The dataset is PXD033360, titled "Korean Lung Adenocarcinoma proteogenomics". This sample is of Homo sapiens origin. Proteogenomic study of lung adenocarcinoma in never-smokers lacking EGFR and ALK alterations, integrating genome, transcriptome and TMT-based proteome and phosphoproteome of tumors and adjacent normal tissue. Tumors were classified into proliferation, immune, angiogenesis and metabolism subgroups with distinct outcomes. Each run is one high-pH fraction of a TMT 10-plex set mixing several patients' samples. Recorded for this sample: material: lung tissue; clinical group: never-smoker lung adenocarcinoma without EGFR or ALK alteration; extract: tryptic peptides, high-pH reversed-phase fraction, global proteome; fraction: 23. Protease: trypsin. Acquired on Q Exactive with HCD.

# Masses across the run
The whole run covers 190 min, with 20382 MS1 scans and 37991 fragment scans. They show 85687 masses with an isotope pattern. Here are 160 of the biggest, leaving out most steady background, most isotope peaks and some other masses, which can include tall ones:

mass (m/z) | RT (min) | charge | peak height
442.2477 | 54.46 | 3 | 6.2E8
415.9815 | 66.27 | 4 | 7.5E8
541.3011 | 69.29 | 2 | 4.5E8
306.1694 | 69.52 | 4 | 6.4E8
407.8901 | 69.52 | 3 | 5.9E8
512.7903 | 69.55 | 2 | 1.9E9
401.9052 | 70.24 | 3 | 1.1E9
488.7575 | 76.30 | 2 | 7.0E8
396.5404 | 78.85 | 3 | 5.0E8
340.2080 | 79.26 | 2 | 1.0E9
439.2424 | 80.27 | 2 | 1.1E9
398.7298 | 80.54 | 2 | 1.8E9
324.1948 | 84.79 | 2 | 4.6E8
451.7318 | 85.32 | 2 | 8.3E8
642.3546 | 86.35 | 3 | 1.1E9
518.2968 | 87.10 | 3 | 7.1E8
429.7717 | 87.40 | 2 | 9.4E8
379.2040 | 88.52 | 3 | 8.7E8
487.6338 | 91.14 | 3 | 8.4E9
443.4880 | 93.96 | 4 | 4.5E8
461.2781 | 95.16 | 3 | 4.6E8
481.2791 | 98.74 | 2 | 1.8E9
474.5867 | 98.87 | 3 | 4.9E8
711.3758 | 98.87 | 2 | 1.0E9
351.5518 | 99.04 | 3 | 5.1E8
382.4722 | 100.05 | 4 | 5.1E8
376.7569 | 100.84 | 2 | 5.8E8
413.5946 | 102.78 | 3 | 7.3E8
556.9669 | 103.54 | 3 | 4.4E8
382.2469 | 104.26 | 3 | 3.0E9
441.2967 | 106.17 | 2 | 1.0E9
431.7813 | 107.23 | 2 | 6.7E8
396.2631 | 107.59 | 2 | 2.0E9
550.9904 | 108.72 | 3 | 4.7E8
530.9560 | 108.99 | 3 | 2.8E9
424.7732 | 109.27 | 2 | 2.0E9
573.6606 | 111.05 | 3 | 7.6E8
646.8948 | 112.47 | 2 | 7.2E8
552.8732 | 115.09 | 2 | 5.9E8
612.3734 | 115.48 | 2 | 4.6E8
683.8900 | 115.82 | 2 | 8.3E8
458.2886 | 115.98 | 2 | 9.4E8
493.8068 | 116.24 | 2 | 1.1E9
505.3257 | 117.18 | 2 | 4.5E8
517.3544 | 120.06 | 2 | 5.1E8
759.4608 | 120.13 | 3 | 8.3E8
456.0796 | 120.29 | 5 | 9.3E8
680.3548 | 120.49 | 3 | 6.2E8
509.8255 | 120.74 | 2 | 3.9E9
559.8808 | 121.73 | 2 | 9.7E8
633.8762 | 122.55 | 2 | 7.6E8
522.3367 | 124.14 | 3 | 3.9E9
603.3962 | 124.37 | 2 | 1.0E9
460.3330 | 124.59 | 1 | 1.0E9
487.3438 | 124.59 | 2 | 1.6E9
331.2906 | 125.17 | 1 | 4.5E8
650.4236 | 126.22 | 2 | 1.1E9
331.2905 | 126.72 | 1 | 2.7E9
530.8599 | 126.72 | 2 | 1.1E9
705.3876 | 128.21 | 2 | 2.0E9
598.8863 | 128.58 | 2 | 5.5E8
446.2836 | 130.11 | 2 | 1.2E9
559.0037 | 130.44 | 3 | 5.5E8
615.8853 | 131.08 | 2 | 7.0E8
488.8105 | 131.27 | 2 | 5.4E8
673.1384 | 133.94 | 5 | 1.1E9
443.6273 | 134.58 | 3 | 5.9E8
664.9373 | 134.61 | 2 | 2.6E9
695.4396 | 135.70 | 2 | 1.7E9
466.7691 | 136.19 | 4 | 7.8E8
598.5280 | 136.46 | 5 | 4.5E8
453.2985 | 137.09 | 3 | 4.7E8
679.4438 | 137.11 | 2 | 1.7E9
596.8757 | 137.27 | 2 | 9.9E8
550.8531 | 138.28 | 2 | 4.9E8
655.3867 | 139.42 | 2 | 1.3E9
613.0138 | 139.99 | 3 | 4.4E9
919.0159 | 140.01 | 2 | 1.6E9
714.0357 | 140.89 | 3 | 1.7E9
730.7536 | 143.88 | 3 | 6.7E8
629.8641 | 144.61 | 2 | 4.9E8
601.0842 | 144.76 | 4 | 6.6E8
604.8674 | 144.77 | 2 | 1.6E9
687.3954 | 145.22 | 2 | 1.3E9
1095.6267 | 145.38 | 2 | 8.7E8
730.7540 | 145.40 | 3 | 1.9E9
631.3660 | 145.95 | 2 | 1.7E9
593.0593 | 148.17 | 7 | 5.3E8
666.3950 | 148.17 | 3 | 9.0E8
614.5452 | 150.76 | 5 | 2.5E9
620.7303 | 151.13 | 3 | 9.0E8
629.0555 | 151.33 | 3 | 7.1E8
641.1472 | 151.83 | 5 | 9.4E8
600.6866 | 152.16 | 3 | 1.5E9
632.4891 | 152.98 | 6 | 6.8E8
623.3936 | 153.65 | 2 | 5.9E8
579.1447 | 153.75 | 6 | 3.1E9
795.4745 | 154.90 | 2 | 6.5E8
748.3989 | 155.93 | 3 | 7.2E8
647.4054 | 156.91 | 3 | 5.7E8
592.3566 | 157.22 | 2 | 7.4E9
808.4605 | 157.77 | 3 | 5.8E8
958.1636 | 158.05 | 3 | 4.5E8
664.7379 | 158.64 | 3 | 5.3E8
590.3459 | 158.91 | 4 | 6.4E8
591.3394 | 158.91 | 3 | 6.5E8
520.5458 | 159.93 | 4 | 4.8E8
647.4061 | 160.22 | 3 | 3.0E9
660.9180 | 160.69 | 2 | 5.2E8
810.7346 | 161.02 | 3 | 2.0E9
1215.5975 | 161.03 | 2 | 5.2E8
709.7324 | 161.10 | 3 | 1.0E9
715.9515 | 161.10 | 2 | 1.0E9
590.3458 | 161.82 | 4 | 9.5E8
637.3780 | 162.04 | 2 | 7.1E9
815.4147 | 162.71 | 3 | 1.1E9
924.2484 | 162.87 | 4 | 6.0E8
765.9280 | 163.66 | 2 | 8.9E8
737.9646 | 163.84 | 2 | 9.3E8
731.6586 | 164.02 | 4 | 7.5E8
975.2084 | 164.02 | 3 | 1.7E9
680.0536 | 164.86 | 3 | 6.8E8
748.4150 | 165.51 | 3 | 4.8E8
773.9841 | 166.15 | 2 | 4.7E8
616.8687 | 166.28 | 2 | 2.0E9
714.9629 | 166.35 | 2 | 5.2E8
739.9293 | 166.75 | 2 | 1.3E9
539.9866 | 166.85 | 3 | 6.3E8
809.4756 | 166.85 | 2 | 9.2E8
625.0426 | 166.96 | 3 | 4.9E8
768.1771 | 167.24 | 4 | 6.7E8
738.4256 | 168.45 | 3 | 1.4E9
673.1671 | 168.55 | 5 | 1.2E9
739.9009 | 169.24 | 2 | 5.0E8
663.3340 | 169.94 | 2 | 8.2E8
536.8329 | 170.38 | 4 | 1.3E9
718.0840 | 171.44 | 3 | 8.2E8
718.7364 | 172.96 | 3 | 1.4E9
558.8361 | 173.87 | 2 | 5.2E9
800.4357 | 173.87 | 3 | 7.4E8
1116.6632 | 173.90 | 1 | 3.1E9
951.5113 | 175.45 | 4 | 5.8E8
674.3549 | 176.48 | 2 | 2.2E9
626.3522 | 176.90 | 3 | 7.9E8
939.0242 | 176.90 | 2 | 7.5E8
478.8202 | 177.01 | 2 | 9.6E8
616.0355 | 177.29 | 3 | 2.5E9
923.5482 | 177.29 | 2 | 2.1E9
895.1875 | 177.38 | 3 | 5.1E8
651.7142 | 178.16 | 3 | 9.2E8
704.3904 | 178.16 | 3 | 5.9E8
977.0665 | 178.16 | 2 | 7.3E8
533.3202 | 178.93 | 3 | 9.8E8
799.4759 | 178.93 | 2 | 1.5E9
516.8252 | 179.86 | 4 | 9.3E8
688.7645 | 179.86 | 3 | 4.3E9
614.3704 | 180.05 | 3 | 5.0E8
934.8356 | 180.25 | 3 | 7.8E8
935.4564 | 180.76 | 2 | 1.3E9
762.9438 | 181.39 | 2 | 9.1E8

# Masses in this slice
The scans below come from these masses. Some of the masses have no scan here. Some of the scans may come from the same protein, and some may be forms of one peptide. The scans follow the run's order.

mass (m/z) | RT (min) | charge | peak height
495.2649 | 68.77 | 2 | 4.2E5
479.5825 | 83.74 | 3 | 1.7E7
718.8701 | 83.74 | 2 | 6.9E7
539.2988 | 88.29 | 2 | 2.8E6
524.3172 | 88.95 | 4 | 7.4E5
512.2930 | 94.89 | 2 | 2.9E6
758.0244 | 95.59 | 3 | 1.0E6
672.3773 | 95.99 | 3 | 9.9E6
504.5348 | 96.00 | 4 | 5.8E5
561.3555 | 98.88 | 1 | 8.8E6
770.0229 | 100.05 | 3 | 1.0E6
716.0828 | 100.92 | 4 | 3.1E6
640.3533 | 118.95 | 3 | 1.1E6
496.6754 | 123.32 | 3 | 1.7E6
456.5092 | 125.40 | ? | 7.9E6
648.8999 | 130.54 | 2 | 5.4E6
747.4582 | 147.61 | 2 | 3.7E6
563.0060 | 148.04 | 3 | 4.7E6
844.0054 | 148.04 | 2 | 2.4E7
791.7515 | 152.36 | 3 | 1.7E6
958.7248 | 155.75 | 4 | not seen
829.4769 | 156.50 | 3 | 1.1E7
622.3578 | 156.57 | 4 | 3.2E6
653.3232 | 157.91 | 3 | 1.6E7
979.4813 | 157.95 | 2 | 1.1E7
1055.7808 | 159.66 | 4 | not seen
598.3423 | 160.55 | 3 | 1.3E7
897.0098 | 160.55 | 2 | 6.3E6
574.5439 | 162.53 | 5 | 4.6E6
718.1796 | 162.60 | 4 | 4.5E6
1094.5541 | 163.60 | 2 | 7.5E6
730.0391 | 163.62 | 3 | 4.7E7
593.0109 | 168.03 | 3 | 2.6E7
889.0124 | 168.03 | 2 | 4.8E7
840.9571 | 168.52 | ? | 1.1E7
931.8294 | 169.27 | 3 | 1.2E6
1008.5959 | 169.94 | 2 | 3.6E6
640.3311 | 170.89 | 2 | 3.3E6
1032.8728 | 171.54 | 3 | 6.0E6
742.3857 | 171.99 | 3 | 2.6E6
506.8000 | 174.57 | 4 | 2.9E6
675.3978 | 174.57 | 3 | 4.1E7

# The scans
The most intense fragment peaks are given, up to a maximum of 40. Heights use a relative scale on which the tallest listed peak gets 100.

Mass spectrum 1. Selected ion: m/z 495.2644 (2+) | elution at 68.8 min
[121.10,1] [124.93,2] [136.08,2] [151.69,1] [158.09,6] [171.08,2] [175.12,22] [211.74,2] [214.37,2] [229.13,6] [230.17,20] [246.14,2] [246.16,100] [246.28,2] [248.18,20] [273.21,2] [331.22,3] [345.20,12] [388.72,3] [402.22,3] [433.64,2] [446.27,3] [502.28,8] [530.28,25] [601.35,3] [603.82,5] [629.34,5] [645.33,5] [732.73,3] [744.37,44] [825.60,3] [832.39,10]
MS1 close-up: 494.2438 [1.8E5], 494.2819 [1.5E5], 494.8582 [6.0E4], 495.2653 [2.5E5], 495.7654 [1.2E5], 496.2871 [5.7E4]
Peptide call: [+229.1629]-DGQVDAR
Match confidence: 99%
Fragment matches: y1-17 at 158.09, y1 at 175.12, y2-17 at 229.13, cleaved tag at 230.17, y2 at 246.16, b1 at 345.20, b2 at 402.22, a3 at 502.28, b3 at 530.28, a4 at 601.35, b4 at 629.34, y6 at 645.33, b5 at 744.37

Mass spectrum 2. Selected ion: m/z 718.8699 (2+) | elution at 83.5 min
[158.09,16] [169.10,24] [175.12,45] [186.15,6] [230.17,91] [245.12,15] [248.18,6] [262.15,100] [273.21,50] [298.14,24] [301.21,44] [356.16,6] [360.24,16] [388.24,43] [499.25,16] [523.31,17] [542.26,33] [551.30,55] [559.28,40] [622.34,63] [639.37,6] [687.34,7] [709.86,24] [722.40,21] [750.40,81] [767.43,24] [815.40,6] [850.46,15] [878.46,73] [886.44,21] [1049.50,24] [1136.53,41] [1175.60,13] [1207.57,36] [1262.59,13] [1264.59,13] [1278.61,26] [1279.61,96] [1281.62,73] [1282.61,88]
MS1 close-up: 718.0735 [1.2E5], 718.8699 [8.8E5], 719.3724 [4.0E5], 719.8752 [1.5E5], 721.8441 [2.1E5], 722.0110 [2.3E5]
Peptide call: [+229.1629]-ASYAQQPAESR
Match confidence: 99%
Fragment matches: y1-17 at 158.09, PA internal at 169.10, y1 at 175.12, cleaved tag at 230.17, y2-17 at 245.12, y2 at 262.15, a1 at 273.21, PAE internal at 298.14, b1 at 301.21, a2 at 360.24, b2 at 388.24, a3 at 523.31, y5-17 at 542.26, b3 at 551.30, y5 at 559.28, b4 at 622.34, y6 at 687.34, precursor-18^2 at 709.86, a5 at 722.40, b5 at 750.40, y7 at 815.40, a6 at 850.46, b6 at 878.46, y8 at 886.44, y9 at 1049.50, y10 at 1136.53, b9 at 1175.60

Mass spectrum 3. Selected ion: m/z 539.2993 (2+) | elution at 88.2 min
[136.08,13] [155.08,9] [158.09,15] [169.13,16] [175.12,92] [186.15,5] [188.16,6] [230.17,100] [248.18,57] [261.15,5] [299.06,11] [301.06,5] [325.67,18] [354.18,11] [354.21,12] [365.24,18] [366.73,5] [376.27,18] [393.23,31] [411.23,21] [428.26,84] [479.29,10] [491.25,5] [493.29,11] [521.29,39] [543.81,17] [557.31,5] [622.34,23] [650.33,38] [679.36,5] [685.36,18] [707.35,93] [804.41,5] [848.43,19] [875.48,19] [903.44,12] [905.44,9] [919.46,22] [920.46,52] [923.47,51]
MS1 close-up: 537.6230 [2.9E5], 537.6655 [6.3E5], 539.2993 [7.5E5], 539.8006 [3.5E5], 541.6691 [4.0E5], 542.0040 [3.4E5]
Peptide call: [+229.1629]-YQEGPVR
Match confidence: 99%
Fragment matches: imm Y at 136.08, GP internal at 155.08, y1-17 at 158.09, y1 at 175.12, cleaved tag at 230.17, y3-17 at 354.21, a1 at 365.24, b1 at 393.23, y4-17 at 411.23, y4 at 428.26, a2 at 493.29, b2 at 521.29, y5 at 557.31, a3 at 622.34, b3 at 650.33, a4 at 679.36, y6 at 685.36, b4 at 707.35, b5 at 804.41

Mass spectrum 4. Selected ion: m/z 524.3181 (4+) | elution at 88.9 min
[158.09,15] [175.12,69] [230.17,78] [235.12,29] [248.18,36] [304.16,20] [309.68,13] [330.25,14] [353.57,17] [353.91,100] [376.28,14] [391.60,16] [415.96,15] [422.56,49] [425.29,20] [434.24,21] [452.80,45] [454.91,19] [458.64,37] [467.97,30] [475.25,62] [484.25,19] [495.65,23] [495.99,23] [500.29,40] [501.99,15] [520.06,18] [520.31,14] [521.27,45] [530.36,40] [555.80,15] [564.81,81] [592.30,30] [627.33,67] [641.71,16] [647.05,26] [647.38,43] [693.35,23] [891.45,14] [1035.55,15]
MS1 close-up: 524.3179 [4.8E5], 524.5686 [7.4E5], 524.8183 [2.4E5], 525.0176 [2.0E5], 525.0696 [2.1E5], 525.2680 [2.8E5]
Peptide call: [+229.1629]-K[+229.1629]K[+229.1629]DLTQTASSTAR
Match confidence: 99%
Fragment matches: y1-17 at 158.09, y1 at 175.12, cleaved tag at 230.17, b3^3 at 353.91, b4^3 at 391.60, b5^3 at 425.29, y4 at 434.24, b6^3 at 467.97, precursor-17^4 at 520.06, precursor-17^4 isotope at 520.31, y5 at 521.27, b3^2 at 530.36, y6 at 592.30, y7 at 693.35, y10 at 1035.55

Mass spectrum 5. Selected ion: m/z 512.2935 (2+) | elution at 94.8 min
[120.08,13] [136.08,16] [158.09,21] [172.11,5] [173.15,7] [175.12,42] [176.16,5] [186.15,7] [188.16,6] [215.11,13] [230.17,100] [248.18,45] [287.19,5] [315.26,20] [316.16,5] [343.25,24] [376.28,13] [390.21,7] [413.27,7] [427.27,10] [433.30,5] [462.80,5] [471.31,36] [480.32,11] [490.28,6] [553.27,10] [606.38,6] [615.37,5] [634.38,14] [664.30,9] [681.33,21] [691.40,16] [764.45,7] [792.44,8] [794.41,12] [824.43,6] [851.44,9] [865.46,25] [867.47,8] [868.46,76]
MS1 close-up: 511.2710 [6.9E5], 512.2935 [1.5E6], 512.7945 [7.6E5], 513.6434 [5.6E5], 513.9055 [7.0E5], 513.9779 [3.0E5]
Peptide call: [+229.1629]-IQYGTGR
Match confidence: 99%
Fragment matches: imm Y at 136.08, y1-17 at 158.09, y1 at 175.12, y2-17 at 215.11, cleaved tag at 230.17, a1 at 315.26, y3-17 at 316.16, b1 at 343.25, y4 at 390.21, b2 at 471.31, y5 at 553.27, a3 at 606.38, b3 at 634.38, y6-17 at 664.30, y6 at 681.33, b4 at 691.40, a5 at 764.45, b5 at 792.44

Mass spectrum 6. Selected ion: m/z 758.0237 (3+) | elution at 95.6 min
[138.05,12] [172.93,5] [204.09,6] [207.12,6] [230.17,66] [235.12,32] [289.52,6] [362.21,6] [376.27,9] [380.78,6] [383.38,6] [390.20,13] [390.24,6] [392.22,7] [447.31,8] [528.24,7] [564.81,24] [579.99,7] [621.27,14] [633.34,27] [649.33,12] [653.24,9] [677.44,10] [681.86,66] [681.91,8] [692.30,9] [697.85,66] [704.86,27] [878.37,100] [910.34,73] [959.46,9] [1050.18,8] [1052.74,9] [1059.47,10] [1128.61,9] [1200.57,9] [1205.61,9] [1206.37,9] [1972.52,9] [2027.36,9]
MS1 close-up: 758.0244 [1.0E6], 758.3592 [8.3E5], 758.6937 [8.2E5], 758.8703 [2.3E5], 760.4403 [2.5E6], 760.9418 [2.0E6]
Peptide call: unassigned

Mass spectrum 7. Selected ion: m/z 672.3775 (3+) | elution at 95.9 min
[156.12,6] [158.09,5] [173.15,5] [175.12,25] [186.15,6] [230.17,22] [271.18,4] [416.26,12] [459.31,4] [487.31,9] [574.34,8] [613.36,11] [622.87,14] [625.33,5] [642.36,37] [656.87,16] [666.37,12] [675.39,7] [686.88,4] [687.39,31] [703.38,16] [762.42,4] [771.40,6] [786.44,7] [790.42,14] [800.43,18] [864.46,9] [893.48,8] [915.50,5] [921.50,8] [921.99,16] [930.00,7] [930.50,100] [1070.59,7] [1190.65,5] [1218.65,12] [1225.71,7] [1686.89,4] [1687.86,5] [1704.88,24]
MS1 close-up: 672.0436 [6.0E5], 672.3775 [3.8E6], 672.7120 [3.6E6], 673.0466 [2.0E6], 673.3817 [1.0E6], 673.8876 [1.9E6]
Peptide call: [+42.0106]-SK[+229.1629]SESPK[+229.1629]EPEQLR
Match confidence: 99%
Fragment matches: y1-17 at 158.09, y1 at 175.12, cleaved tag at 230.17, y2-17 at 271.18, y3 at 416.26, a2 at 459.31, b2 at 487.31, b3 at 574.34, y8^2 at 613.36, b7^2 at 622.87, y5-17 at 625.33, y5 at 642.36, y9^2 at 656.87, precursor-18^3 at 666.37, a4 at 675.39, b8^2 at 687.39, b4 at 703.38, a5 at 762.42, y6 at 771.40, b5 at 790.42, b10^2 at 800.43, b11^2 at 864.46, y8 at 1225.71

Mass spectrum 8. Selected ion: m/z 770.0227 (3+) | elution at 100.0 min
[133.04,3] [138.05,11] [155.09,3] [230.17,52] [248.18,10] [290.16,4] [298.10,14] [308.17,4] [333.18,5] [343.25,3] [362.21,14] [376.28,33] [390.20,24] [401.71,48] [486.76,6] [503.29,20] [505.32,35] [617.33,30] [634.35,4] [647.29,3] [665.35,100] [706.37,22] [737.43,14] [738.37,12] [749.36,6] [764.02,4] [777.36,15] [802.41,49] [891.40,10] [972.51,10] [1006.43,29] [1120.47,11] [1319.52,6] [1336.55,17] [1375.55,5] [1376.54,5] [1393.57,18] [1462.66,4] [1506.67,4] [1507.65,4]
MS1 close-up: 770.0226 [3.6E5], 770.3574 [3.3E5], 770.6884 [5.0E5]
Peptide call: [+229.1629]-C[+57.0215]LNC[+57.0215]NDNTDGIHC[+57.0215]EK[+229.1629]
Match confidence: 99%
Fragment matches: imm C(cam) at 133.04, cleaved tag at 230.17, HC[+57.0215] internal at 298.10, GIH internal at 308.17, y3^2 at 333.18, a1 at 362.21, y1 at 376.28, b1 at 390.20, y4^2 at 401.71, y6^2 at 486.76, b2 at 503.29, y2 at 505.32, b3 at 617.33, y3 at 665.35, a4 at 749.36, precursor-18^3 at 764.02, b4 at 777.36, y4 at 802.41, b5 at 891.40, y6 at 972.51, b6 at 1006.43, b7 at 1120.47, b9-17 at 1319.52, b9 at 1336.55, b10-18 at 1375.55, b10-17 at 1376.54, b10 at 1393.57

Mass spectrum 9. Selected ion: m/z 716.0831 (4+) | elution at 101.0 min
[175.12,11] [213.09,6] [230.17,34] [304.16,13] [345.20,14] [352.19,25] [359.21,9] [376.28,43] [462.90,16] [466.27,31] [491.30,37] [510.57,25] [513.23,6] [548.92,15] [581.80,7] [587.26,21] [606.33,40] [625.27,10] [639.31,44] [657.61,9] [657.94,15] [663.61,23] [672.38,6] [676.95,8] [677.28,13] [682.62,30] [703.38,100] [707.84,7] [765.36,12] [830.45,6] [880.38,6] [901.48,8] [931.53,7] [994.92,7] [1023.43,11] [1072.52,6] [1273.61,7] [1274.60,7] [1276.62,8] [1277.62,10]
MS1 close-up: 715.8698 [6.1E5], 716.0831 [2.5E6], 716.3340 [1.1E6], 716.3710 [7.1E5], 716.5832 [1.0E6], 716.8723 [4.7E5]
Peptide call: [+229.1629]-DGK[+229.1629]GDAC[+57.0215]DHDDDNDGIPDDK[+229.1629]
Match confidence: 99%
Fragment matches: PD internal at 213.09, cleaved tag at 230.17, b1 at 345.20, y4^2 at 352.19, y1 at 376.28, b5^2 at 466.27, y2 at 491.30, b10^3 at 510.57, b11^3 at 548.92, b7^2 at 581.80, b12^3 at 587.26, y3 at 606.33, b13^3 at 625.27, b8^2 at 639.31, b14^3 at 663.61, b15^3 at 682.62, y4 at 703.38, b9^2 at 707.84, b10^2 at 765.36, b12^2 at 880.38, b5 at 931.53, b14^2 at 994.92, b15^2 at 1023.43, b8 at 1277.62

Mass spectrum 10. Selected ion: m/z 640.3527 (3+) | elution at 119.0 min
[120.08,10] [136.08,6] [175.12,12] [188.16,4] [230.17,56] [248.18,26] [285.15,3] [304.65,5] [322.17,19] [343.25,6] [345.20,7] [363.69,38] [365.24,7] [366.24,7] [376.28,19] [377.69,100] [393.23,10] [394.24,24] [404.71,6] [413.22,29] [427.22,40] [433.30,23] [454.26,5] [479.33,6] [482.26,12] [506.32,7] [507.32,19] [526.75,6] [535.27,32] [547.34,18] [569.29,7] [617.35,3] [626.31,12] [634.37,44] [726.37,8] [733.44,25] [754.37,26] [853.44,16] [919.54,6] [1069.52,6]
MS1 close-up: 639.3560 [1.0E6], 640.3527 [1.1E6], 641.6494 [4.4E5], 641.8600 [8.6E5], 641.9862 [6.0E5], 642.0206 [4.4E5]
Peptide call: [+229.1629]-DHSGQVFSVVSNGK[+229.1629]
Match confidence: 99%
Fragment matches: imm F at 120.08, cleaved tag at 230.17, b3^2 at 285.15, b4-18^2 at 304.65, b1 at 345.20, y1 at 376.28, b5^2 at 377.69, b6^2 at 427.22, y2 at 433.30, a2 at 454.26, b2 at 482.26, b8-18^2 at 535.27, y3 at 547.34, b3 at 569.29, y4-17 at 617.35, b4 at 626.31, y4 at 634.37, a5 at 726.37, y5 at 733.44, b5 at 754.37, b6 at 853.44, y7 at 919.54, b8-18 at 1069.52

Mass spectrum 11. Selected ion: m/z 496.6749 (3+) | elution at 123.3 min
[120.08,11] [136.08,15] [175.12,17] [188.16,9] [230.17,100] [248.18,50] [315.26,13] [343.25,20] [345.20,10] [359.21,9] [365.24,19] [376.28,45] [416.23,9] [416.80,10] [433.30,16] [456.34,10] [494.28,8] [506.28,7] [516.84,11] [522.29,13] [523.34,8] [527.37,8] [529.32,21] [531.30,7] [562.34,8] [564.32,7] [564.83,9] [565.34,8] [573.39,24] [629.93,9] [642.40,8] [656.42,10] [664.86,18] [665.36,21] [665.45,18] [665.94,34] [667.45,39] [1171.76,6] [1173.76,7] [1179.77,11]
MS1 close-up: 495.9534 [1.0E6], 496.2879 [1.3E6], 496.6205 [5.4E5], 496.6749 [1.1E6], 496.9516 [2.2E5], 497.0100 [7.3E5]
Peptide call: [+229.1629]-LIAEVK[+229.1629]K[+229.1629]
Match confidence: 70%
Other contenders: [+229.1629]-IIAEK[+229.1629]VK[+229.1629] 10%; [+229.1629]-LLADLK[+229.1629]K[+229.1629] 10%
Fragment matches, taking the likeliest candidate: cleaved tag at 230.17, a1 at 315.26, b1 at 343.25, y1 at 376.28, y3^2 at 416.80, b2 at 456.34, y5^2 at 516.84, b3 at 527.37, y6^2 at 573.39, b4 at 656.42

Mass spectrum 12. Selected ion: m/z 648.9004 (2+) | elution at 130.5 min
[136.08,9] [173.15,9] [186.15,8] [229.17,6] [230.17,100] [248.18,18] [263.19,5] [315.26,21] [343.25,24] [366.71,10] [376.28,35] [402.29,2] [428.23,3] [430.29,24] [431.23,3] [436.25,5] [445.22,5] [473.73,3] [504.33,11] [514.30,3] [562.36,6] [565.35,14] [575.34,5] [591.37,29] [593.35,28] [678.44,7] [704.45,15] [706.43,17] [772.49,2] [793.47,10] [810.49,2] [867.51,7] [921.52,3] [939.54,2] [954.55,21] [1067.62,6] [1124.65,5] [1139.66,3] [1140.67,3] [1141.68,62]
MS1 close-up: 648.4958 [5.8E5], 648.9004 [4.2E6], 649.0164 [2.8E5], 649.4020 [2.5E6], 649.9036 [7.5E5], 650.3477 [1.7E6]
Peptide call: [+229.1629]-LSYISQK[+229.1629]
Match confidence: 99%
Fragment matches: imm Y at 136.08, cleaved tag at 230.17, a1 at 315.26, b1 at 343.25, y1 at 376.28, a2 at 402.29, b2 at 430.29, y2 at 504.33, a3 at 565.35, b3-18 at 575.34, y3 at 591.37, b3 at 593.35, a4 at 678.44, y4 at 704.45, b4 at 706.43, b5 at 793.47, y5 at 867.51, b6 at 921.52, y6 at 954.55

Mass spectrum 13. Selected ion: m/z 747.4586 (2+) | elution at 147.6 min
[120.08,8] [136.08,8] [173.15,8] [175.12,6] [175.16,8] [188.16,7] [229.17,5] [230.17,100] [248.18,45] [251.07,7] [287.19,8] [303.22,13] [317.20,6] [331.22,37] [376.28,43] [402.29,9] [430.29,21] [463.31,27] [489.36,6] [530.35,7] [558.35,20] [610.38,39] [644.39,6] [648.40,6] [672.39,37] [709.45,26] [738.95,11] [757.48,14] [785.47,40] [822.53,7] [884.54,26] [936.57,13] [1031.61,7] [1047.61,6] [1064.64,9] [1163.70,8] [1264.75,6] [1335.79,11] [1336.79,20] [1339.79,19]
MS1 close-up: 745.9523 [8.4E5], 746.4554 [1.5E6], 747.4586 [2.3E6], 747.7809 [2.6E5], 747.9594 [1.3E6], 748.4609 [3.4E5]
Peptide call: [+229.1629]-TVQNLVFSK[+229.1629]
Match confidence: 99%
Fragment matches: imm F at 120.08, cleaved tag at 230.17, a1 at 303.22, b1 at 331.22, y1 at 376.28, a2 at 402.29, b2 at 430.29, y2 at 463.31, a3 at 530.35, b3 at 558.35, y3 at 610.38, a4 at 644.39, b4 at 672.39, y4 at 709.45, precursor-17^2 at 738.95, a5 at 757.48, b5 at 785.47, y5 at 822.53, b6 at 884.54, y6 at 936.57, b7 at 1031.61, y7-17 at 1047.61, y7 at 1064.64, y8 at 1163.70

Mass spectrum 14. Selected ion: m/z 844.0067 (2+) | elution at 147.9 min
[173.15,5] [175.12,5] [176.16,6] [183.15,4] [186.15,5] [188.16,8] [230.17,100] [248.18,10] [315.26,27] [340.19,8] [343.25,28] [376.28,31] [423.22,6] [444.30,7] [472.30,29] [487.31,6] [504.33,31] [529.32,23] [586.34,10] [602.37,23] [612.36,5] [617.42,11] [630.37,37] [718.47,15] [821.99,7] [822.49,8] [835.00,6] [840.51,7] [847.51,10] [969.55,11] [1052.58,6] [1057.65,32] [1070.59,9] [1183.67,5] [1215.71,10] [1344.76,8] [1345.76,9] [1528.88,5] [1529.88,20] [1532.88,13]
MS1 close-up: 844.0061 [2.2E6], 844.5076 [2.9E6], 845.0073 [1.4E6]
Peptide call: [+229.1629]-IEGTPLETIQK[+229.1629]
Match confidence: 99%
Fragment matches: cleaved tag at 230.17, a1 at 315.26, PLE internal at 340.19, b1 at 343.25, y1 at 376.28, a2 at 444.30, b2 at 472.30, y2-17 at 487.31, y2 at 504.33, b3 at 529.32, a4 at 602.37, b4-18 at 612.36, y3 at 617.42, b4 at 630.37, y4 at 718.47, b6-18 at 822.49, precursor-18^2 at 835.00, b6 at 840.51, y5 at 847.51, b7 at 969.55, b8-18 at 1052.58, y7 at 1057.65, b8 at 1070.59, b9 at 1183.67, y9 at 1215.71, y10 at 1344.76, y10 isotope at 1345.76

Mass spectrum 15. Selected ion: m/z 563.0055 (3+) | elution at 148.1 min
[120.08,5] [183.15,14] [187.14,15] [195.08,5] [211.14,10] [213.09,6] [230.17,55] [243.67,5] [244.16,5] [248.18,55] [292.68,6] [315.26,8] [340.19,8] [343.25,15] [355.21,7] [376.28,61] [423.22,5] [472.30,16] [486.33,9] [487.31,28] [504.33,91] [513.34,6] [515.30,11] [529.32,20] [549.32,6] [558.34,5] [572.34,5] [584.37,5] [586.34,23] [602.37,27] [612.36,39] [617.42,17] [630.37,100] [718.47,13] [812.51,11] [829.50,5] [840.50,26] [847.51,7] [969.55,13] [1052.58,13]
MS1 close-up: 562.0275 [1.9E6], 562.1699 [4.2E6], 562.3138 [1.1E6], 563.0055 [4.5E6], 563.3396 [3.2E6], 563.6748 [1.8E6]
The same neutral mass as scan 14, in a different charge state and at about the same time. The peaks in common include scan 14's b4, b6, b7, y1, y2, y3, y4 and y5.
Peptide call: [+229.1629]-IEGTPLETIQK[+229.1629]
Match confidence: 99%
Fragment matches: PL-28 internal at 183.15, PL internal at 211.14, cleaved tag at 230.17, y2-17^2 at 244.16, a1 at 315.26, PLE internal at 340.19, b1 at 343.25, y1 at 376.28, b2 at 472.30, y2-18 at 486.33, y2-17 at 487.31, y2 at 504.33, b3 at 529.32, a4 at 602.37, b4-18 at 612.36, y3 at 617.42, b4 at 630.37, y4 at 718.47, a6 at 812.51, y5-18 at 829.50, b6 at 840.50, y5 at 847.51, b7 at 969.55, b8-18 at 1052.58

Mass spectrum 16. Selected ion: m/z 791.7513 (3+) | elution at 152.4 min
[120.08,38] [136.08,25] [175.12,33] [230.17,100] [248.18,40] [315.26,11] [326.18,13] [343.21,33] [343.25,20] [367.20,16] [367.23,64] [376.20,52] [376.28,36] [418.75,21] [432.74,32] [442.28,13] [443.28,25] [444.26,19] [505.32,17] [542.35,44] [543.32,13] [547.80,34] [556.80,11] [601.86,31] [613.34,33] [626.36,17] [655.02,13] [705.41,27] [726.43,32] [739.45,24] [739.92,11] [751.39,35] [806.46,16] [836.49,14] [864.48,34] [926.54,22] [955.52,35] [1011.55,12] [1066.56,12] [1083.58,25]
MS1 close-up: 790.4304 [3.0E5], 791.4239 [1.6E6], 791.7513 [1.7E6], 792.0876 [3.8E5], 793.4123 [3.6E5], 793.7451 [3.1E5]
Peptide call: [+229.1629]-HPETGLFTLQSELM[+15.9949]VTPAR as its M+1 isotope
Match confidence: 85%
Other contenders: [+229.1629]-HPETGLFTLQ[+0.9840]SELM[+15.9949]VTPAR 10%
Fragment matches, taking the likeliest candidate: imm F at 120.08, y1 at 175.12, cleaved tag at 230.17, y3-17 at 326.18, y3 at 343.21, b5-18^2 at 367.20, b1 at 367.23, b5^2 at 376.20, b6^2 at 432.74, y4 at 444.26, y5 at 543.32, b8-18^2 at 547.80, b8^2 at 556.80, b9^2 at 613.34, y6-64 at 626.36, y7-64 at 739.45, b5 at 751.39, a6 at 836.49, b6 at 864.48, y9-64 at 955.52, b7 at 1011.55, y10-64 at 1083.58

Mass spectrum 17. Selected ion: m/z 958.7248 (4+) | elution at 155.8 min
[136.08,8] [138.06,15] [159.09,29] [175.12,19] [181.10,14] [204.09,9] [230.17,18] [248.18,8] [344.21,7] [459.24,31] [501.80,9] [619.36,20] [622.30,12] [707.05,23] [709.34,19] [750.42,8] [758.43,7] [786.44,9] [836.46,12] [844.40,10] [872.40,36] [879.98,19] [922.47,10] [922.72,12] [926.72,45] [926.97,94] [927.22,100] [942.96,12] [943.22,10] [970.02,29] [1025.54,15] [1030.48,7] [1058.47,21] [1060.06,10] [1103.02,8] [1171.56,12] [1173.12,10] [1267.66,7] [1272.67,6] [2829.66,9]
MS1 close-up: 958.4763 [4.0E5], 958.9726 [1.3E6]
Peptide call: [+229.1629]-NDYSYWLSTPEPMPMSMAPITGENIRPFISR as its M+2 isotope
Match confidence: 90%
Fragment matches: imm Y at 136.08, imm W at 159.09, y1 at 175.12, cleaved tag at 230.17, b1 at 344.21, b2 at 459.24, y8^2 at 501.80, y5 at 619.36, b3 at 622.30, b4 at 709.34, y13^2 at 750.42, y6-17 at 758.43, a5 at 844.40, b5 at 872.40, a6 at 1030.48, b6 at 1058.47, b7 at 1171.56, y11-17 at 1272.67

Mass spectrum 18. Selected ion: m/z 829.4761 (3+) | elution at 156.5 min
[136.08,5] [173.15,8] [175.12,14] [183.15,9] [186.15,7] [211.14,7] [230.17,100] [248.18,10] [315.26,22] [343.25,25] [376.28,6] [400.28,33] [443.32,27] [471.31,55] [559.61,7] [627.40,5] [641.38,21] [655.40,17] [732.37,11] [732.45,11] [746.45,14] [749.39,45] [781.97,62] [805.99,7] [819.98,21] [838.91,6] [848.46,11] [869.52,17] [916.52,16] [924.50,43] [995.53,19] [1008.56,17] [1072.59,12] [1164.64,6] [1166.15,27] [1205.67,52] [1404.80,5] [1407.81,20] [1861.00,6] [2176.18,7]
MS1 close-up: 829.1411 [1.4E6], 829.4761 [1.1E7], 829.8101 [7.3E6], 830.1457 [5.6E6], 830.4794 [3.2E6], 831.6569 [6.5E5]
Peptide call: [+229.1629]-LGAPSPGDK[+229.1629]PIFVPLSNYR
Match confidence: 99%
Fragment matches: imm Y at 136.08, y1 at 175.12, PI-28 internal at 183.15, PI internal at 211.14, cleaved tag at 230.17, a1 at 315.26, b1 at 343.25, b2 at 400.28, a3 at 443.32, b3 at 471.31, a5 at 627.40, b9^2 at 641.38, b5 at 655.40, y6-17 at 732.37, b11^2 at 746.45, y6 at 749.39, y11^2 at 781.97, b12^2 at 819.98, y7 at 848.46, b13^2 at 869.52, y14^2 at 916.52, b8 at 924.50, y8 at 995.53, y16^2 at 1008.56, y18^2 at 1072.59, y10 at 1205.67

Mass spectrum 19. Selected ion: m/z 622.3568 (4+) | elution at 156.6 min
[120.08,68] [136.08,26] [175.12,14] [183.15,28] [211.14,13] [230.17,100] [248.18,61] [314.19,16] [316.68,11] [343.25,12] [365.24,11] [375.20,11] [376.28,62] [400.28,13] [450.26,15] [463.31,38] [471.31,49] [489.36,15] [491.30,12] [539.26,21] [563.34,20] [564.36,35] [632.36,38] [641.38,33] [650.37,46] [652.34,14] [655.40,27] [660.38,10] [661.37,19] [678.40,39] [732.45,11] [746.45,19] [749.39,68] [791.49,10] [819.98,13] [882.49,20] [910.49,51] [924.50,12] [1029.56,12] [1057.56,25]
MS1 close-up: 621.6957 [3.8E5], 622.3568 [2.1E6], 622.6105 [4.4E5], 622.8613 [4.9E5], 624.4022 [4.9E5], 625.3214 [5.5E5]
Same neutral mass as scan 18, at another charge and at about the same time. The peaks in common include that scan's b3, b5, b8, b9^2, b11^2, b12^2, y1 and y6.
Peptide call: [+229.1629]-LGAPSPGDK[+229.1629]PIFVPLSNYR
Match confidence: 99%
Fragment matches: imm F at 120.08, imm Y at 136.08, y1 at 175.12, cleaved tag at 230.17, b1 at 343.25, y6^2 at 375.20, b2 at 400.28, b3 at 471.31, y4 at 539.26, b9^2 at 641.38, y5 at 652.34, b5 at 655.40, b11^2 at 746.45, y6 at 749.39, b12^2 at 819.98, b8 at 924.50

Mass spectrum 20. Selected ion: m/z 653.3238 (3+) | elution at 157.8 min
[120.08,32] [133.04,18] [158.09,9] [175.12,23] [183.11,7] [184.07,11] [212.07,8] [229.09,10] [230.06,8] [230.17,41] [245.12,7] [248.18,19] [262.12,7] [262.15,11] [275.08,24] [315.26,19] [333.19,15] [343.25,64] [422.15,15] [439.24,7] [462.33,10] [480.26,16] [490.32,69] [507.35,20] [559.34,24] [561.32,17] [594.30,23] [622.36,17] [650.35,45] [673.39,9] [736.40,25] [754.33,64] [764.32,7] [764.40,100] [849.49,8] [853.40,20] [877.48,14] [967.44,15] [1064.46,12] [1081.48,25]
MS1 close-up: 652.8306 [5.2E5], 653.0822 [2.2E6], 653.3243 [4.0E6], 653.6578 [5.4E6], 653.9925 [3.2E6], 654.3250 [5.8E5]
Peptide call: [+229.1629]-LFC[+57.0215]NINNVC[+57.0215]NFASR
Match confidence: 99%
Fragment matches: imm F at 120.08, imm C(cam) at 133.04, y1-17 at 158.09, y1 at 175.12, NN internal at 229.09, cleaved tag at 230.17, y2-17 at 245.12, NF internal at 262.12, y2 at 262.15, C[+57.0215]N internal at 275.08, a1 at 315.26, y3 at 333.19, b1 at 343.25, FC[+57.0215]N internal at 422.15, a2 at 462.33, y4 at 480.26, b2 at 490.32, y5 at 594.30, a3 at 622.36, b3 at 650.35, a4 at 736.40, y6 at 754.33, b4 at 764.40, a5 at 849.49, y7 at 853.40, b5 at 877.48, y8 at 967.44, y9-17 at 1064.46, y9 at 1081.48

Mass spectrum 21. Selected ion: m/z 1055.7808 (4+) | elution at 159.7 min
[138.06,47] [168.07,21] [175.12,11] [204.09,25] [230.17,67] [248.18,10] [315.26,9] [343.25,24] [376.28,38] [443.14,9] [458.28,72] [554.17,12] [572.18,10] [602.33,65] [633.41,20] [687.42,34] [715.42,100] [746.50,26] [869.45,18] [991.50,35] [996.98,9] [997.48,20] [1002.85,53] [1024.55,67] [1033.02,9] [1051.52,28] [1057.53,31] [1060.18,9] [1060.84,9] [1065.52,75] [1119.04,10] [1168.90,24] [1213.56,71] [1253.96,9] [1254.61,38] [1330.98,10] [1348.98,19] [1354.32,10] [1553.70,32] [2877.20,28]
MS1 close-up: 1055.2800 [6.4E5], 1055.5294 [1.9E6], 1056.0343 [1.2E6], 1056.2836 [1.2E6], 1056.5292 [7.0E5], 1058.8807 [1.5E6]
Peptide call: [+229.1629]-LDGSLPPDSRLENNMLMLPSVRPQDAGTYVC[+57.0215]TATNR as its M+2 isotope
Match confidence: 90%
Fragment matches: y1 at 175.12, cleaved tag at 230.17, a1 at 315.26, b1 at 343.25, b2 at 458.28, b4 at 602.33, a5 at 687.42, b5 at 715.42, b14^2 at 869.45, y18^2 at 996.98, y18^2 isotope at 997.48, b8 at 1024.55, y28^3 at 1065.52, y20^2 at 1119.04, y11 at 1213.56, y14 at 1553.70

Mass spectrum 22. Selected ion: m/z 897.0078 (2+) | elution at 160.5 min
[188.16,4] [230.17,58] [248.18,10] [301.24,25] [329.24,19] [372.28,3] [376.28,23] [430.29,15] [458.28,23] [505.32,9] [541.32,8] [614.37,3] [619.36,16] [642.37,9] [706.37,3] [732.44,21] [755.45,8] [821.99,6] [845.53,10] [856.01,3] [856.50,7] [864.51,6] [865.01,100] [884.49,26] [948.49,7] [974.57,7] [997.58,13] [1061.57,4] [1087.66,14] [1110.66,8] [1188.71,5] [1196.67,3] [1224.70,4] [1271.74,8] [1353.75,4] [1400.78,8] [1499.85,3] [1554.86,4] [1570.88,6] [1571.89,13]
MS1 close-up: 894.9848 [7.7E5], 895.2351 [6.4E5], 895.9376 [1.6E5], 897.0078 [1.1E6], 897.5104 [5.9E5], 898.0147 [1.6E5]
Peptide call: [+229.1629]-VEM[+15.9949]TLEILNEK[+229.1629]
Match confidence: 99%
Fragment matches: cleaved tag at 230.17, a1 at 301.24, b1 at 329.24, y1 at 376.28, a2 at 430.29, b2 at 458.28, y2 at 505.32, b3-64 at 541.32, y3 at 619.36, b4-64 at 642.37, b4 at 706.37, y4 at 732.44, b5-64 at 755.45, y5 at 845.53, precursor-64^2 at 865.01, b6-64 at 884.49, b6 at 948.49, y6 at 974.57, b7-64 at 997.58, b7 at 1061.57, y7 at 1087.66, b8-64 at 1110.66, y8 at 1188.71, b9-64 at 1224.70, y9-64 at 1271.74, b10-64 at 1353.75, y10-64 at 1400.78

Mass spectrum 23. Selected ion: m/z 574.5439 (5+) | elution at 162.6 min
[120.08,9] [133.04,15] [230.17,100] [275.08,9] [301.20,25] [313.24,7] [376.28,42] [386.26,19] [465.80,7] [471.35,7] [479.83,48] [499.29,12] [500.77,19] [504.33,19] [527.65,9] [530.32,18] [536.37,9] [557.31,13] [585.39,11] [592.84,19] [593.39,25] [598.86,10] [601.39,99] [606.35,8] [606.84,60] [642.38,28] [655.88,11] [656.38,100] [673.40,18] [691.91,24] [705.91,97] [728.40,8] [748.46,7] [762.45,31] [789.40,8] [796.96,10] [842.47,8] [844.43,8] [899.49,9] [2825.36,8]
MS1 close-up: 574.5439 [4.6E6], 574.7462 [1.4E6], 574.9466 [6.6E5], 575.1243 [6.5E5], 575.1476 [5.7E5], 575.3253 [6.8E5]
Peptide call: [+229.1629]-EELQDRLVVVLC[+57.0215]NLK[+229.1629]PQK[+229.1629]
Match confidence: 99%
Fragment matches: imm C(cam) at 133.04, cleaved tag at 230.17, C[+57.0215]N internal at 275.08, y3^2 at 301.20, y1 at 376.28, LK[+229.1629] internal at 471.35, y4^2 at 479.83, b6^2 at 500.77, y2 at 504.33, y5^2 at 536.37, b7^2 at 557.31, NLK[+229.1629] internal at 585.39, y6^2 at 593.39, y3 at 601.39, b8^2 at 606.84, b9^2 at 656.38, y7^2 at 673.40, b10^2 at 705.91, b11^2 at 762.45, b12^2 at 842.47, b5 at 844.43, b13^2 at 899.49

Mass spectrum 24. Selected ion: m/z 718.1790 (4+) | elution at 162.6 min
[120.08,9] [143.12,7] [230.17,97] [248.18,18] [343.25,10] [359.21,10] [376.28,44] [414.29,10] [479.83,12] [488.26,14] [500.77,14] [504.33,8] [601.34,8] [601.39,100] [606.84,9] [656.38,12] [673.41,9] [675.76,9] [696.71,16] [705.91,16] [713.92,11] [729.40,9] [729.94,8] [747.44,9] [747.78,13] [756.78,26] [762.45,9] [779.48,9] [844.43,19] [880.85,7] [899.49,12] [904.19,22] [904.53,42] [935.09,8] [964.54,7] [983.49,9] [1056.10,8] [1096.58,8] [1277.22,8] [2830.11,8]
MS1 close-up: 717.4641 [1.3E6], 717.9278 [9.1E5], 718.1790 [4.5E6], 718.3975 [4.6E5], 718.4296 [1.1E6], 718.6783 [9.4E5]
Peptide call: [+229.1629]-EELQDRLVVVLC[+57.0215]NLK[+229.1629]PQK[+229.1629] as its M+1 isotope
Match confidence: 99%
Fragment matches: cleaved tag at 230.17, b1 at 359.21, y1 at 376.28, y4^2 at 479.83, b2 at 488.26, b6^2 at 500.77, y2 at 504.33, b3 at 601.34, y3 at 601.39, b8^2 at 606.84, b9^2 at 656.38, y7^2 at 673.41, y13^3 at 675.76, b10^2 at 705.91, b4 at 729.40, y8^2 at 729.94, b15^3 at 756.78, b11^2 at 762.45, y9^2 at 779.48, b5 at 844.43, b13^2 at 899.49, y12^2 at 935.09, b6-17 at 983.49, b7-17 at 1096.58

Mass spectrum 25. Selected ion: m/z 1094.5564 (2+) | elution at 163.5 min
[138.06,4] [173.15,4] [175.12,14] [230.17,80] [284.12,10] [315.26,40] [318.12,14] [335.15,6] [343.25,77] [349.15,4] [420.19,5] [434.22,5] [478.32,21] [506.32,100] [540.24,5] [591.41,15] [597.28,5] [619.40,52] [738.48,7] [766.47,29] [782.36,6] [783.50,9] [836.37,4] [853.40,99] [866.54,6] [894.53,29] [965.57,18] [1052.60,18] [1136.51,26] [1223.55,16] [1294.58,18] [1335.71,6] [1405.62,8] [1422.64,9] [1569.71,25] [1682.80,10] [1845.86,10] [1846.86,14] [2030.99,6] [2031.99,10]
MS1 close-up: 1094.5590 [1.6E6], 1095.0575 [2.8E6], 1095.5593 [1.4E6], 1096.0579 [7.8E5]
Peptide call: [+229.1629]-LYIFQASPADAGQYVC[+57.0215]R
Match confidence: 99%
Fragment matches: y1 at 175.12, cleaved tag at 230.17, PAD internal at 284.12, a1 at 315.26, y2-17 at 318.12, y2 at 335.15, b1 at 343.25, GQY internal at 349.15, AGQY internal at 420.19, y3 at 434.22, a2 at 478.32, b2 at 506.32, PADAGQ internal at 540.24, a3 at 591.41, y4 at 597.28, b3 at 619.40, a4 at 738.48, b4 at 766.47, y6 at 782.36, y7-17 at 836.37, y7 at 853.40, a5 at 866.54, b5 at 894.53, b6 at 965.57, b7 at 1052.60, y10 at 1136.51, y11 at 1223.55, y12 at 1294.58, b10 at 1335.71, y13-17 at 1405.62, y13 at 1422.64, y14 at 1569.71, y15 at 1682.80, y16 at 1845.86, y16 isotope at 1846.86

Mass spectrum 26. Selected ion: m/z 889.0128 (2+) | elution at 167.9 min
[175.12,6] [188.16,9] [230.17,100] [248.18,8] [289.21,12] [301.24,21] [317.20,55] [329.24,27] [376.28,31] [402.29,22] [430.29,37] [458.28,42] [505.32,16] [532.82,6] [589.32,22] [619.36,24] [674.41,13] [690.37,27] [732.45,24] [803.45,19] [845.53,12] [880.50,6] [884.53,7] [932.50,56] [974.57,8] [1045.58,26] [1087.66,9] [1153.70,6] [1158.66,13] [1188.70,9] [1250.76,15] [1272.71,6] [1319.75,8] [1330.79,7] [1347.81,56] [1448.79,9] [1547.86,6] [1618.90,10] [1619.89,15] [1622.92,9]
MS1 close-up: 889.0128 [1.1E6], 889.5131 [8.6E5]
Against scan 22, the neutral mass is about 15.99 Da lighter. Shared peaks include scan 22's y1, y2, y3, y4, y5, y6, y7 and y8. Moved by the same mass: that scan's b4 to 690.37, b6 to 932.50, b7 to 1045.58.
Peptide call: [+229.1629]-VEMTLEILNEK[+229.1629]
Match confidence: 99%
Fragment matches: cleaved tag at 230.17, a1 at 301.24, b1 at 329.24, y1 at 376.28, a2 at 430.29, b2 at 458.28, y2 at 505.32, b3 at 589.32, y3 at 619.36, b4 at 690.37, y4 at 732.45, b5 at 803.45, y5 at 845.53, precursor-17^2 at 880.50, b6 at 932.50, y6 at 974.57, b7 at 1045.58, y7 at 1087.66, b8 at 1158.66, y8 at 1188.70, b9 at 1272.71, y9 at 1319.75, y10 at 1448.79
Likely also present: [+229.1629]-SIPPGLVNGLALQLR, charge 2, m/z 889.05; its peaks: y1 at 175.12, y8 at 884.53, y11 at 1153.70, y12 at 1250.76, y13 at 1347.81

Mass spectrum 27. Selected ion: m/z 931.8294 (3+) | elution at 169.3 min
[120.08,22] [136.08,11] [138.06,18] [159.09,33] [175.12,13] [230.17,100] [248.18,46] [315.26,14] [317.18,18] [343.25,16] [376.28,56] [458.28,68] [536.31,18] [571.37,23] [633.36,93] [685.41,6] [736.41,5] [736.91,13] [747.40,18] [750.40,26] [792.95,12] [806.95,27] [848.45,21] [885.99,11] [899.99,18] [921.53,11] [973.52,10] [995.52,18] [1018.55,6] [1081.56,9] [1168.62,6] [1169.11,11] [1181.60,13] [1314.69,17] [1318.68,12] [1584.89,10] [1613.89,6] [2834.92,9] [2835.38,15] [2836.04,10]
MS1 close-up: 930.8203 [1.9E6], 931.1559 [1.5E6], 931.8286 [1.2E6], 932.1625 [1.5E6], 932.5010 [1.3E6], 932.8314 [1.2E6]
Peptide call: [+229.1629]-LDLPNRPETSFLWFTNPC[+57.0215]K[+229.1629]
Match confidence: 99%
Fragment matches: imm F at 120.08, imm W at 159.09, cleaved tag at 230.17, a1 at 315.26, y3^2 at 317.18, b1 at 343.25, y1 at 376.28, b2 at 458.28, y2 at 536.31, b3 at 571.37, y3 at 633.36, y4 at 747.40, b11^2 at 750.40, b12^2 at 806.95, y5 at 848.45, b13^2 at 899.99, b6-17 at 921.53, b14^2 at 973.52, y6 at 995.52, y17^2 at 1168.62, y7 at 1181.60

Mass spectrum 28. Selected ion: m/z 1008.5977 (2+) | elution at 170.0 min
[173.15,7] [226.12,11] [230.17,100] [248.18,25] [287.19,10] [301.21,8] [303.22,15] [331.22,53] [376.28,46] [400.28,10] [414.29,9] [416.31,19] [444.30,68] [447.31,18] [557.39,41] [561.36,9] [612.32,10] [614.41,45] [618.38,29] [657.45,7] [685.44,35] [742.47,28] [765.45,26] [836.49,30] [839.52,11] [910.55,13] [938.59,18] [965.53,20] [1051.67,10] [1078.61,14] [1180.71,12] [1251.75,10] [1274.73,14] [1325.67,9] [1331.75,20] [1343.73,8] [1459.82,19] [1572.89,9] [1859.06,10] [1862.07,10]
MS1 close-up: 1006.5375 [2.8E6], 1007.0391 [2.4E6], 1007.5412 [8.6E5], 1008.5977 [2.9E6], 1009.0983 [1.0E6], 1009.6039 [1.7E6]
Peptide call: [+229.1629]-TILGAGPVLEAFGNAK[+229.1629]
Match confidence: 99%
Fragment matches: AGP internal at 226.12, cleaved tag at 230.17, a1 at 303.22, b1 at 331.22, y1 at 376.28, a2 at 416.31, b2 at 444.30, y2 at 447.31, b3 at 557.39, y3 at 561.36, b4 at 614.41, y4 at 618.38, a5 at 657.45, b5 at 685.44, b6 at 742.47, y5 at 765.45, y6 at 836.49, b7 at 839.52, b8 at 938.59, y7 at 965.53, b9 at 1051.67, y8 at 1078.61, b10 at 1180.71, b11 at 1251.75, y10 at 1274.73, y11 at 1331.75, y13 at 1459.82, y14 at 1572.89

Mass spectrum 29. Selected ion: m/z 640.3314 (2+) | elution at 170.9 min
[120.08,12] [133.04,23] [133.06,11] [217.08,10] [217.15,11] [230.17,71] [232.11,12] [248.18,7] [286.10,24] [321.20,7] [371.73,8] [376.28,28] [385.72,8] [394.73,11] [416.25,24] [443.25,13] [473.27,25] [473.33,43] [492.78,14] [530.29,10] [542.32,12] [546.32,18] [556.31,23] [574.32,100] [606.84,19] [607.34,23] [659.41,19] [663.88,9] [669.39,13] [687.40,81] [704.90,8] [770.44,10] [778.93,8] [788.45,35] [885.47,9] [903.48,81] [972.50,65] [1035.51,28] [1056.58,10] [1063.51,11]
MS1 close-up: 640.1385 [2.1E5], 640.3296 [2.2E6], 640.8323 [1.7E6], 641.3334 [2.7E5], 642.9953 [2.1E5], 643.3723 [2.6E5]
Peptide call: [+229.1629]-WGTLTDC[+57.0215]VV
Match confidence: 99%
Fragment matches: imm C(cam) at 133.04, TD internal at 217.08, y2 at 217.15, cleaved tag at 230.17, b1 at 416.25, b2 at 473.27, a3 at 546.32, b3-18 at 556.31, b3 at 574.32, a4 at 659.41, b4-18 at 669.39, b4 at 687.40, b5-18 at 770.44, b5 at 788.45, b6-18 at 885.47, b6 at 903.48, a7 at 1035.51, b7 at 1063.51

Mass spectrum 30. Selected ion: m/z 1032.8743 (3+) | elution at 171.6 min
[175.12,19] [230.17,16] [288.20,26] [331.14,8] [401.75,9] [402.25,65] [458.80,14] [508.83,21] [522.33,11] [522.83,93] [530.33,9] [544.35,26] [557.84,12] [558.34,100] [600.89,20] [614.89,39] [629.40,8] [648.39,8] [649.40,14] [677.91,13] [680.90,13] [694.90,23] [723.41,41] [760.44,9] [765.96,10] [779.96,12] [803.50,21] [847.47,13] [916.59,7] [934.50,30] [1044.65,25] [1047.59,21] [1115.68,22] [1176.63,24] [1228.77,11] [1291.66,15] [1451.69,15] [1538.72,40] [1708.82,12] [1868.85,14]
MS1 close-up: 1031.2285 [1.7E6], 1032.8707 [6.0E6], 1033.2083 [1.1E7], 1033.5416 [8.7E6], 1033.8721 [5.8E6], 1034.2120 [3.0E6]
Peptide call: [+229.1629]-TK[+229.1629]DLQAIC[+57.0215]GISC[+57.0215]DELSSMVLELR
Match confidence: 99%
Fragment matches: y1 at 175.12, cleaved tag at 230.17, y2 at 288.20, IC[+57.0215]G internal at 331.14, b3^2 at 402.25, b4^2 at 458.80, b5^2 at 522.83, y4 at 530.33, b6^2 at 558.34, b7^2 at 614.89, y5 at 629.40, b8^2 at 694.90, b9^2 at 723.41, y6 at 760.44, b10^2 at 779.96, b3 at 803.50, y7 at 847.47, b4 at 916.59, y8 at 934.50, b5 at 1044.65, y9 at 1047.59, b6 at 1115.68, y10 at 1176.63, b7 at 1228.77, y11 at 1291.66, y12 at 1451.69, y13 at 1538.72, y15 at 1708.82, y16 at 1868.85

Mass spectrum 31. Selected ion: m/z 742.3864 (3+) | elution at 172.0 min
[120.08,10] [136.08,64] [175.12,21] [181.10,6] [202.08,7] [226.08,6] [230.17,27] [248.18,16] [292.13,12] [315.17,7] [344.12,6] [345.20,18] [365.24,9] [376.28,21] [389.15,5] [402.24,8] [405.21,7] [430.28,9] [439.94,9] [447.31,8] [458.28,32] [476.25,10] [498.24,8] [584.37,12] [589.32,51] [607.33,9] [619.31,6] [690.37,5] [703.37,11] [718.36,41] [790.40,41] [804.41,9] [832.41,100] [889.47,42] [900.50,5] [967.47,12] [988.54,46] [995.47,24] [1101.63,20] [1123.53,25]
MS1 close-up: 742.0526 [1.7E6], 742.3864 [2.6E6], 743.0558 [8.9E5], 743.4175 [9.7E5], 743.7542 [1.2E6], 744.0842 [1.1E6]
Peptide call: [+229.1629]-DLMENYQIVVSNLATER as its M+1 isotope
Match confidence: 99%
Fragment matches: imm Y at 136.08, y1 at 175.12, SN internal at 202.08, cleaved tag at 230.17, YQ internal at 292.13, SNL internal at 315.17, b1 at 345.20, y3 at 405.21, a2 at 430.28, b2 at 458.28, y4 at 476.25, b3 at 589.32, a4 at 690.37, y6 at 703.37, b4 at 718.36, y7 at 790.40, a5 at 804.41, b5 at 832.41, y8 at 889.47, a6 at 967.47, y9 at 988.54, b6 at 995.47, y10 at 1101.63, b7 at 1123.53

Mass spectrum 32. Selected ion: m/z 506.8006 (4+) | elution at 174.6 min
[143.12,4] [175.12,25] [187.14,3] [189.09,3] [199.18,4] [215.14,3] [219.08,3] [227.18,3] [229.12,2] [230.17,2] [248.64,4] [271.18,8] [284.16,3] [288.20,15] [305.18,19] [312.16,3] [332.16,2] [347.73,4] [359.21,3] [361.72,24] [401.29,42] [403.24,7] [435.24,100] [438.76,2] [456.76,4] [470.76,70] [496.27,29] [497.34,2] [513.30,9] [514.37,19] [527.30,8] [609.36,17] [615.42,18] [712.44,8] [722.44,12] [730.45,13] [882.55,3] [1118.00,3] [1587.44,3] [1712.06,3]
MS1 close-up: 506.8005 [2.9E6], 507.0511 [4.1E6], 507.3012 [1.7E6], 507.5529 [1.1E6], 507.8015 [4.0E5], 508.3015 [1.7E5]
Peptide call: [+229.1629]-EHLLM[+15.9949]ALAGIDTLLIR
Match confidence: 99%
Fragment matches: y1 at 175.12, TL-28 internal at 187.14, LL-28 internal at 199.18, TL internal at 215.14, M[+15.9949]A internal at 219.08, LL internal at 227.18, ID internal at 229.12, cleaved tag at 230.17, b2^2 at 248.64, y2-17 at 271.18, y2 at 288.20, b3^2 at 305.18, LM[+15.9949]A internal at 332.16, b1 at 359.21, b4^2 at 361.72, y3 at 401.29, b5^2 at 435.24, b6^2 at 470.76, b2 at 496.27, y4-17 at 497.34, y4 at 514.37, b7^2 at 527.30, b3 at 609.36, y5 at 615.42, y6-18 at 712.44, b4 at 722.44, y6 at 730.45, y8-18 at 882.55

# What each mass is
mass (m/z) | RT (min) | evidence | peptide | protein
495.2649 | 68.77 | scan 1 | [+229.1629]-DGQVDAR | ZMYND8
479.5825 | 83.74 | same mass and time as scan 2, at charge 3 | [+229.1629]-ASYAQQPAESR | HSPG2
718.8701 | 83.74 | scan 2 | [+229.1629]-ASYAQQPAESR | HSPG2
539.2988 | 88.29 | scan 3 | [+229.1629]-YQEGPVR | HLCS
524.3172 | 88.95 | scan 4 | [+229.1629]-K[+229.1629]K[+229.1629]DLTQTASSTAR | MYOF
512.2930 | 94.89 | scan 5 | [+229.1629]-IQYGTGR | NAPSA
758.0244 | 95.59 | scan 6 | unknown | -
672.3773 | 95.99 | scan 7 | [+42.0106]-SK[+229.1629]SESPK[+229.1629]EPEQLR | HNRNPA1 (or a close relative)
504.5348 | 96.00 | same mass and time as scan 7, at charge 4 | [+42.0106]-SK[+229.1629]SESPK[+229.1629]EPEQLR | HNRNPA1 (or a close relative)
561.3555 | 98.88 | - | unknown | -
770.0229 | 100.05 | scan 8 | [+229.1629]-C[+57.0215]LNC[+57.0215]NDNTDGIHC[+57.0215]EK[+229.1629] | LAMC2
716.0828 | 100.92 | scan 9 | [+229.1629]-DGK[+229.1629]GDAC[+57.0215]DHDDDNDGIPDDK[+229.1629] | THBS1
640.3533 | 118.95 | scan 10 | [+229.1629]-DHSGQVFSVVSNGK[+229.1629] | THBS1
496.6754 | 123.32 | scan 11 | [+229.1629]-LIAEVK[+229.1629]K[+229.1629] (uncertain) | ZMYND8, if the peptide is right
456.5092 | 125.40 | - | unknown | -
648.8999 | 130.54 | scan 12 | [+229.1629]-LSYISQK[+229.1629] | LAMC2
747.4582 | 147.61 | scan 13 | [+229.1629]-TVQNLVFSK[+229.1629] | HLCS
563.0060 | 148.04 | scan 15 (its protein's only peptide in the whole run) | [+229.1629]-IEGTPLETIQK[+229.1629] | NDUFB3 (rests on one peptide)
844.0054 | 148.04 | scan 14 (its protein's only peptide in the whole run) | [+229.1629]-IEGTPLETIQK[+229.1629] | NDUFB3 (rests on one peptide)
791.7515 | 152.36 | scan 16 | [+229.1629]-HPETGLFTLQSELM[+15.9949]VTPAR as its M+1 isotope | AGER
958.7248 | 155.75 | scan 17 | [+229.1629]-NDYSYWLSTPEPMPMSMAPITGENIRPFISR as its M+2 isotope | COL4A1
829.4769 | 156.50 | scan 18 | [+229.1629]-LGAPSPGDK[+229.1629]PIFVPLSNYR | NAPSA
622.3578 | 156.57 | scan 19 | [+229.1629]-LGAPSPGDK[+229.1629]PIFVPLSNYR | NAPSA
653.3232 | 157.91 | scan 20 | [+229.1629]-LFC[+57.0215]NINNVC[+57.0215]NFASR | COL4A1
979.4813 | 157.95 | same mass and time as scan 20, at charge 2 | [+229.1629]-LFC[+57.0215]NINNVC[+57.0215]NFASR | COL4A1
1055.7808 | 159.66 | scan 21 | [+229.1629]-LDGSLPPDSRLENNMLMLPSVRPQDAGTYVC[+57.0215]TATNR as its M+2 isotope | HSPG2
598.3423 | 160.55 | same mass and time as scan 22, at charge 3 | [+229.1629]-VEM[+15.9949]TLEILNEK[+229.1629] | MYOF
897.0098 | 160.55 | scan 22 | [+229.1629]-VEM[+15.9949]TLEILNEK[+229.1629] | MYOF
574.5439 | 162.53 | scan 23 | [+229.1629]-EELQDRLVVVLC[+57.0215]NLK[+229.1629]PQK[+229.1629] | YARS1
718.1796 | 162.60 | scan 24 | [+229.1629]-EELQDRLVVVLC[+57.0215]NLK[+229.1629]PQK[+229.1629] as its M+1 isotope | YARS1
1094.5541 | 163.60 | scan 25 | [+229.1629]-LYIFQASPADAGQYVC[+57.0215]R | HSPG2
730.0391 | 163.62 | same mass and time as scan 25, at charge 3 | [+229.1629]-LYIFQASPADAGQYVC[+57.0215]R | HSPG2
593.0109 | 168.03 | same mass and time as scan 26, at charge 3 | [+229.1629]-VEMTLEILNEK[+229.1629] | MYOF
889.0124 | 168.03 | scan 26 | [+229.1629]-VEMTLEILNEK[+229.1629] | MYOF
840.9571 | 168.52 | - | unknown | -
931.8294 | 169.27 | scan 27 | [+229.1629]-LDLPNRPETSFLWFTNPC[+57.0215]K[+229.1629] | MYOF
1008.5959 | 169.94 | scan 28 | [+229.1629]-TILGAGPVLEAFGNAK[+229.1629] | MYO9B
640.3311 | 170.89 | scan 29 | [+229.1629]-WGTLTDC[+57.0215]VV | HNRNPA1 (or a close relative)
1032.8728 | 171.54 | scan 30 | [+229.1629]-TK[+229.1629]DLQAIC[+57.0215]GISC[+57.0215]DELSSMVLELR | THBS1
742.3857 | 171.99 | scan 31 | [+229.1629]-DLMENYQIVVSNLATER as its M+1 isotope | MYO9B
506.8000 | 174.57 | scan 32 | [+229.1629]-EHLLM[+15.9949]ALAGIDTLLIR | HSPG2
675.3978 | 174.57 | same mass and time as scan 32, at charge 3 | [+229.1629]-EHLLM[+15.9949]ALAGIDTLLIR | HSPG2

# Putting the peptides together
- Scans 2, 21, 25 and 32: 4 peptides of Basement membrane-specific heparan sulfate proteoglycan core protein (HSPG2, P98160). These scans cover residues 1075-1101, 2296-2312 and 3611-3646 of its 4391 residues.
- Scans 3 and 13: 2 peptides of Biotin--protein ligase (HLCS, P50747). These scans cover residues 266-274 and 291-297 of its 726 residues.
- Scans 4, 22, 26 and 27: 3 peptides of Myoferlin (MYOF, Q9NZM1). These scans cover residues 1028-1040, 1966-1976 and 1996-2014 of its 2061 residues.
- Scans 5, 18 and 19: 2 peptides of Napsin-A (NAPSA, O96009). These scans cover residues 56-74 and 139-145 of its 420 residues.
- Scans 7 and 29: 2 peptides of Heterogeneous nuclear ribonucleoprotein A1 (HNRNPA1, P09651). These scans cover residues 2-14 and 37-45 of its 372 residues. Each could also come from a close relative.
- Scans 8 and 12: 2 peptides of Laminin subunit gamma-2 (LAMC2, Q13753). These scans cover residues 53-67 and 976-982 of its 1193 residues.
- Scans 9, 10 and 30: 3 peptides of Thrombospondin-1 (THBS1, P07996). These scans cover residues 111-124, 263-285 and 888-907 of its 1170 residues.
- Scans 17 and 20: 2 peptides of Collagen alpha-1(IV) chain (COL4A1, P02462). These scans cover residues 1503-1547 of its 1669 residues.
- Scans 28 and 31: 2 peptides of Unconventional myosin-IXb (MYO9B, Q13459). These scans cover residues 271-286 and 1564-1580 of its 2157 residues.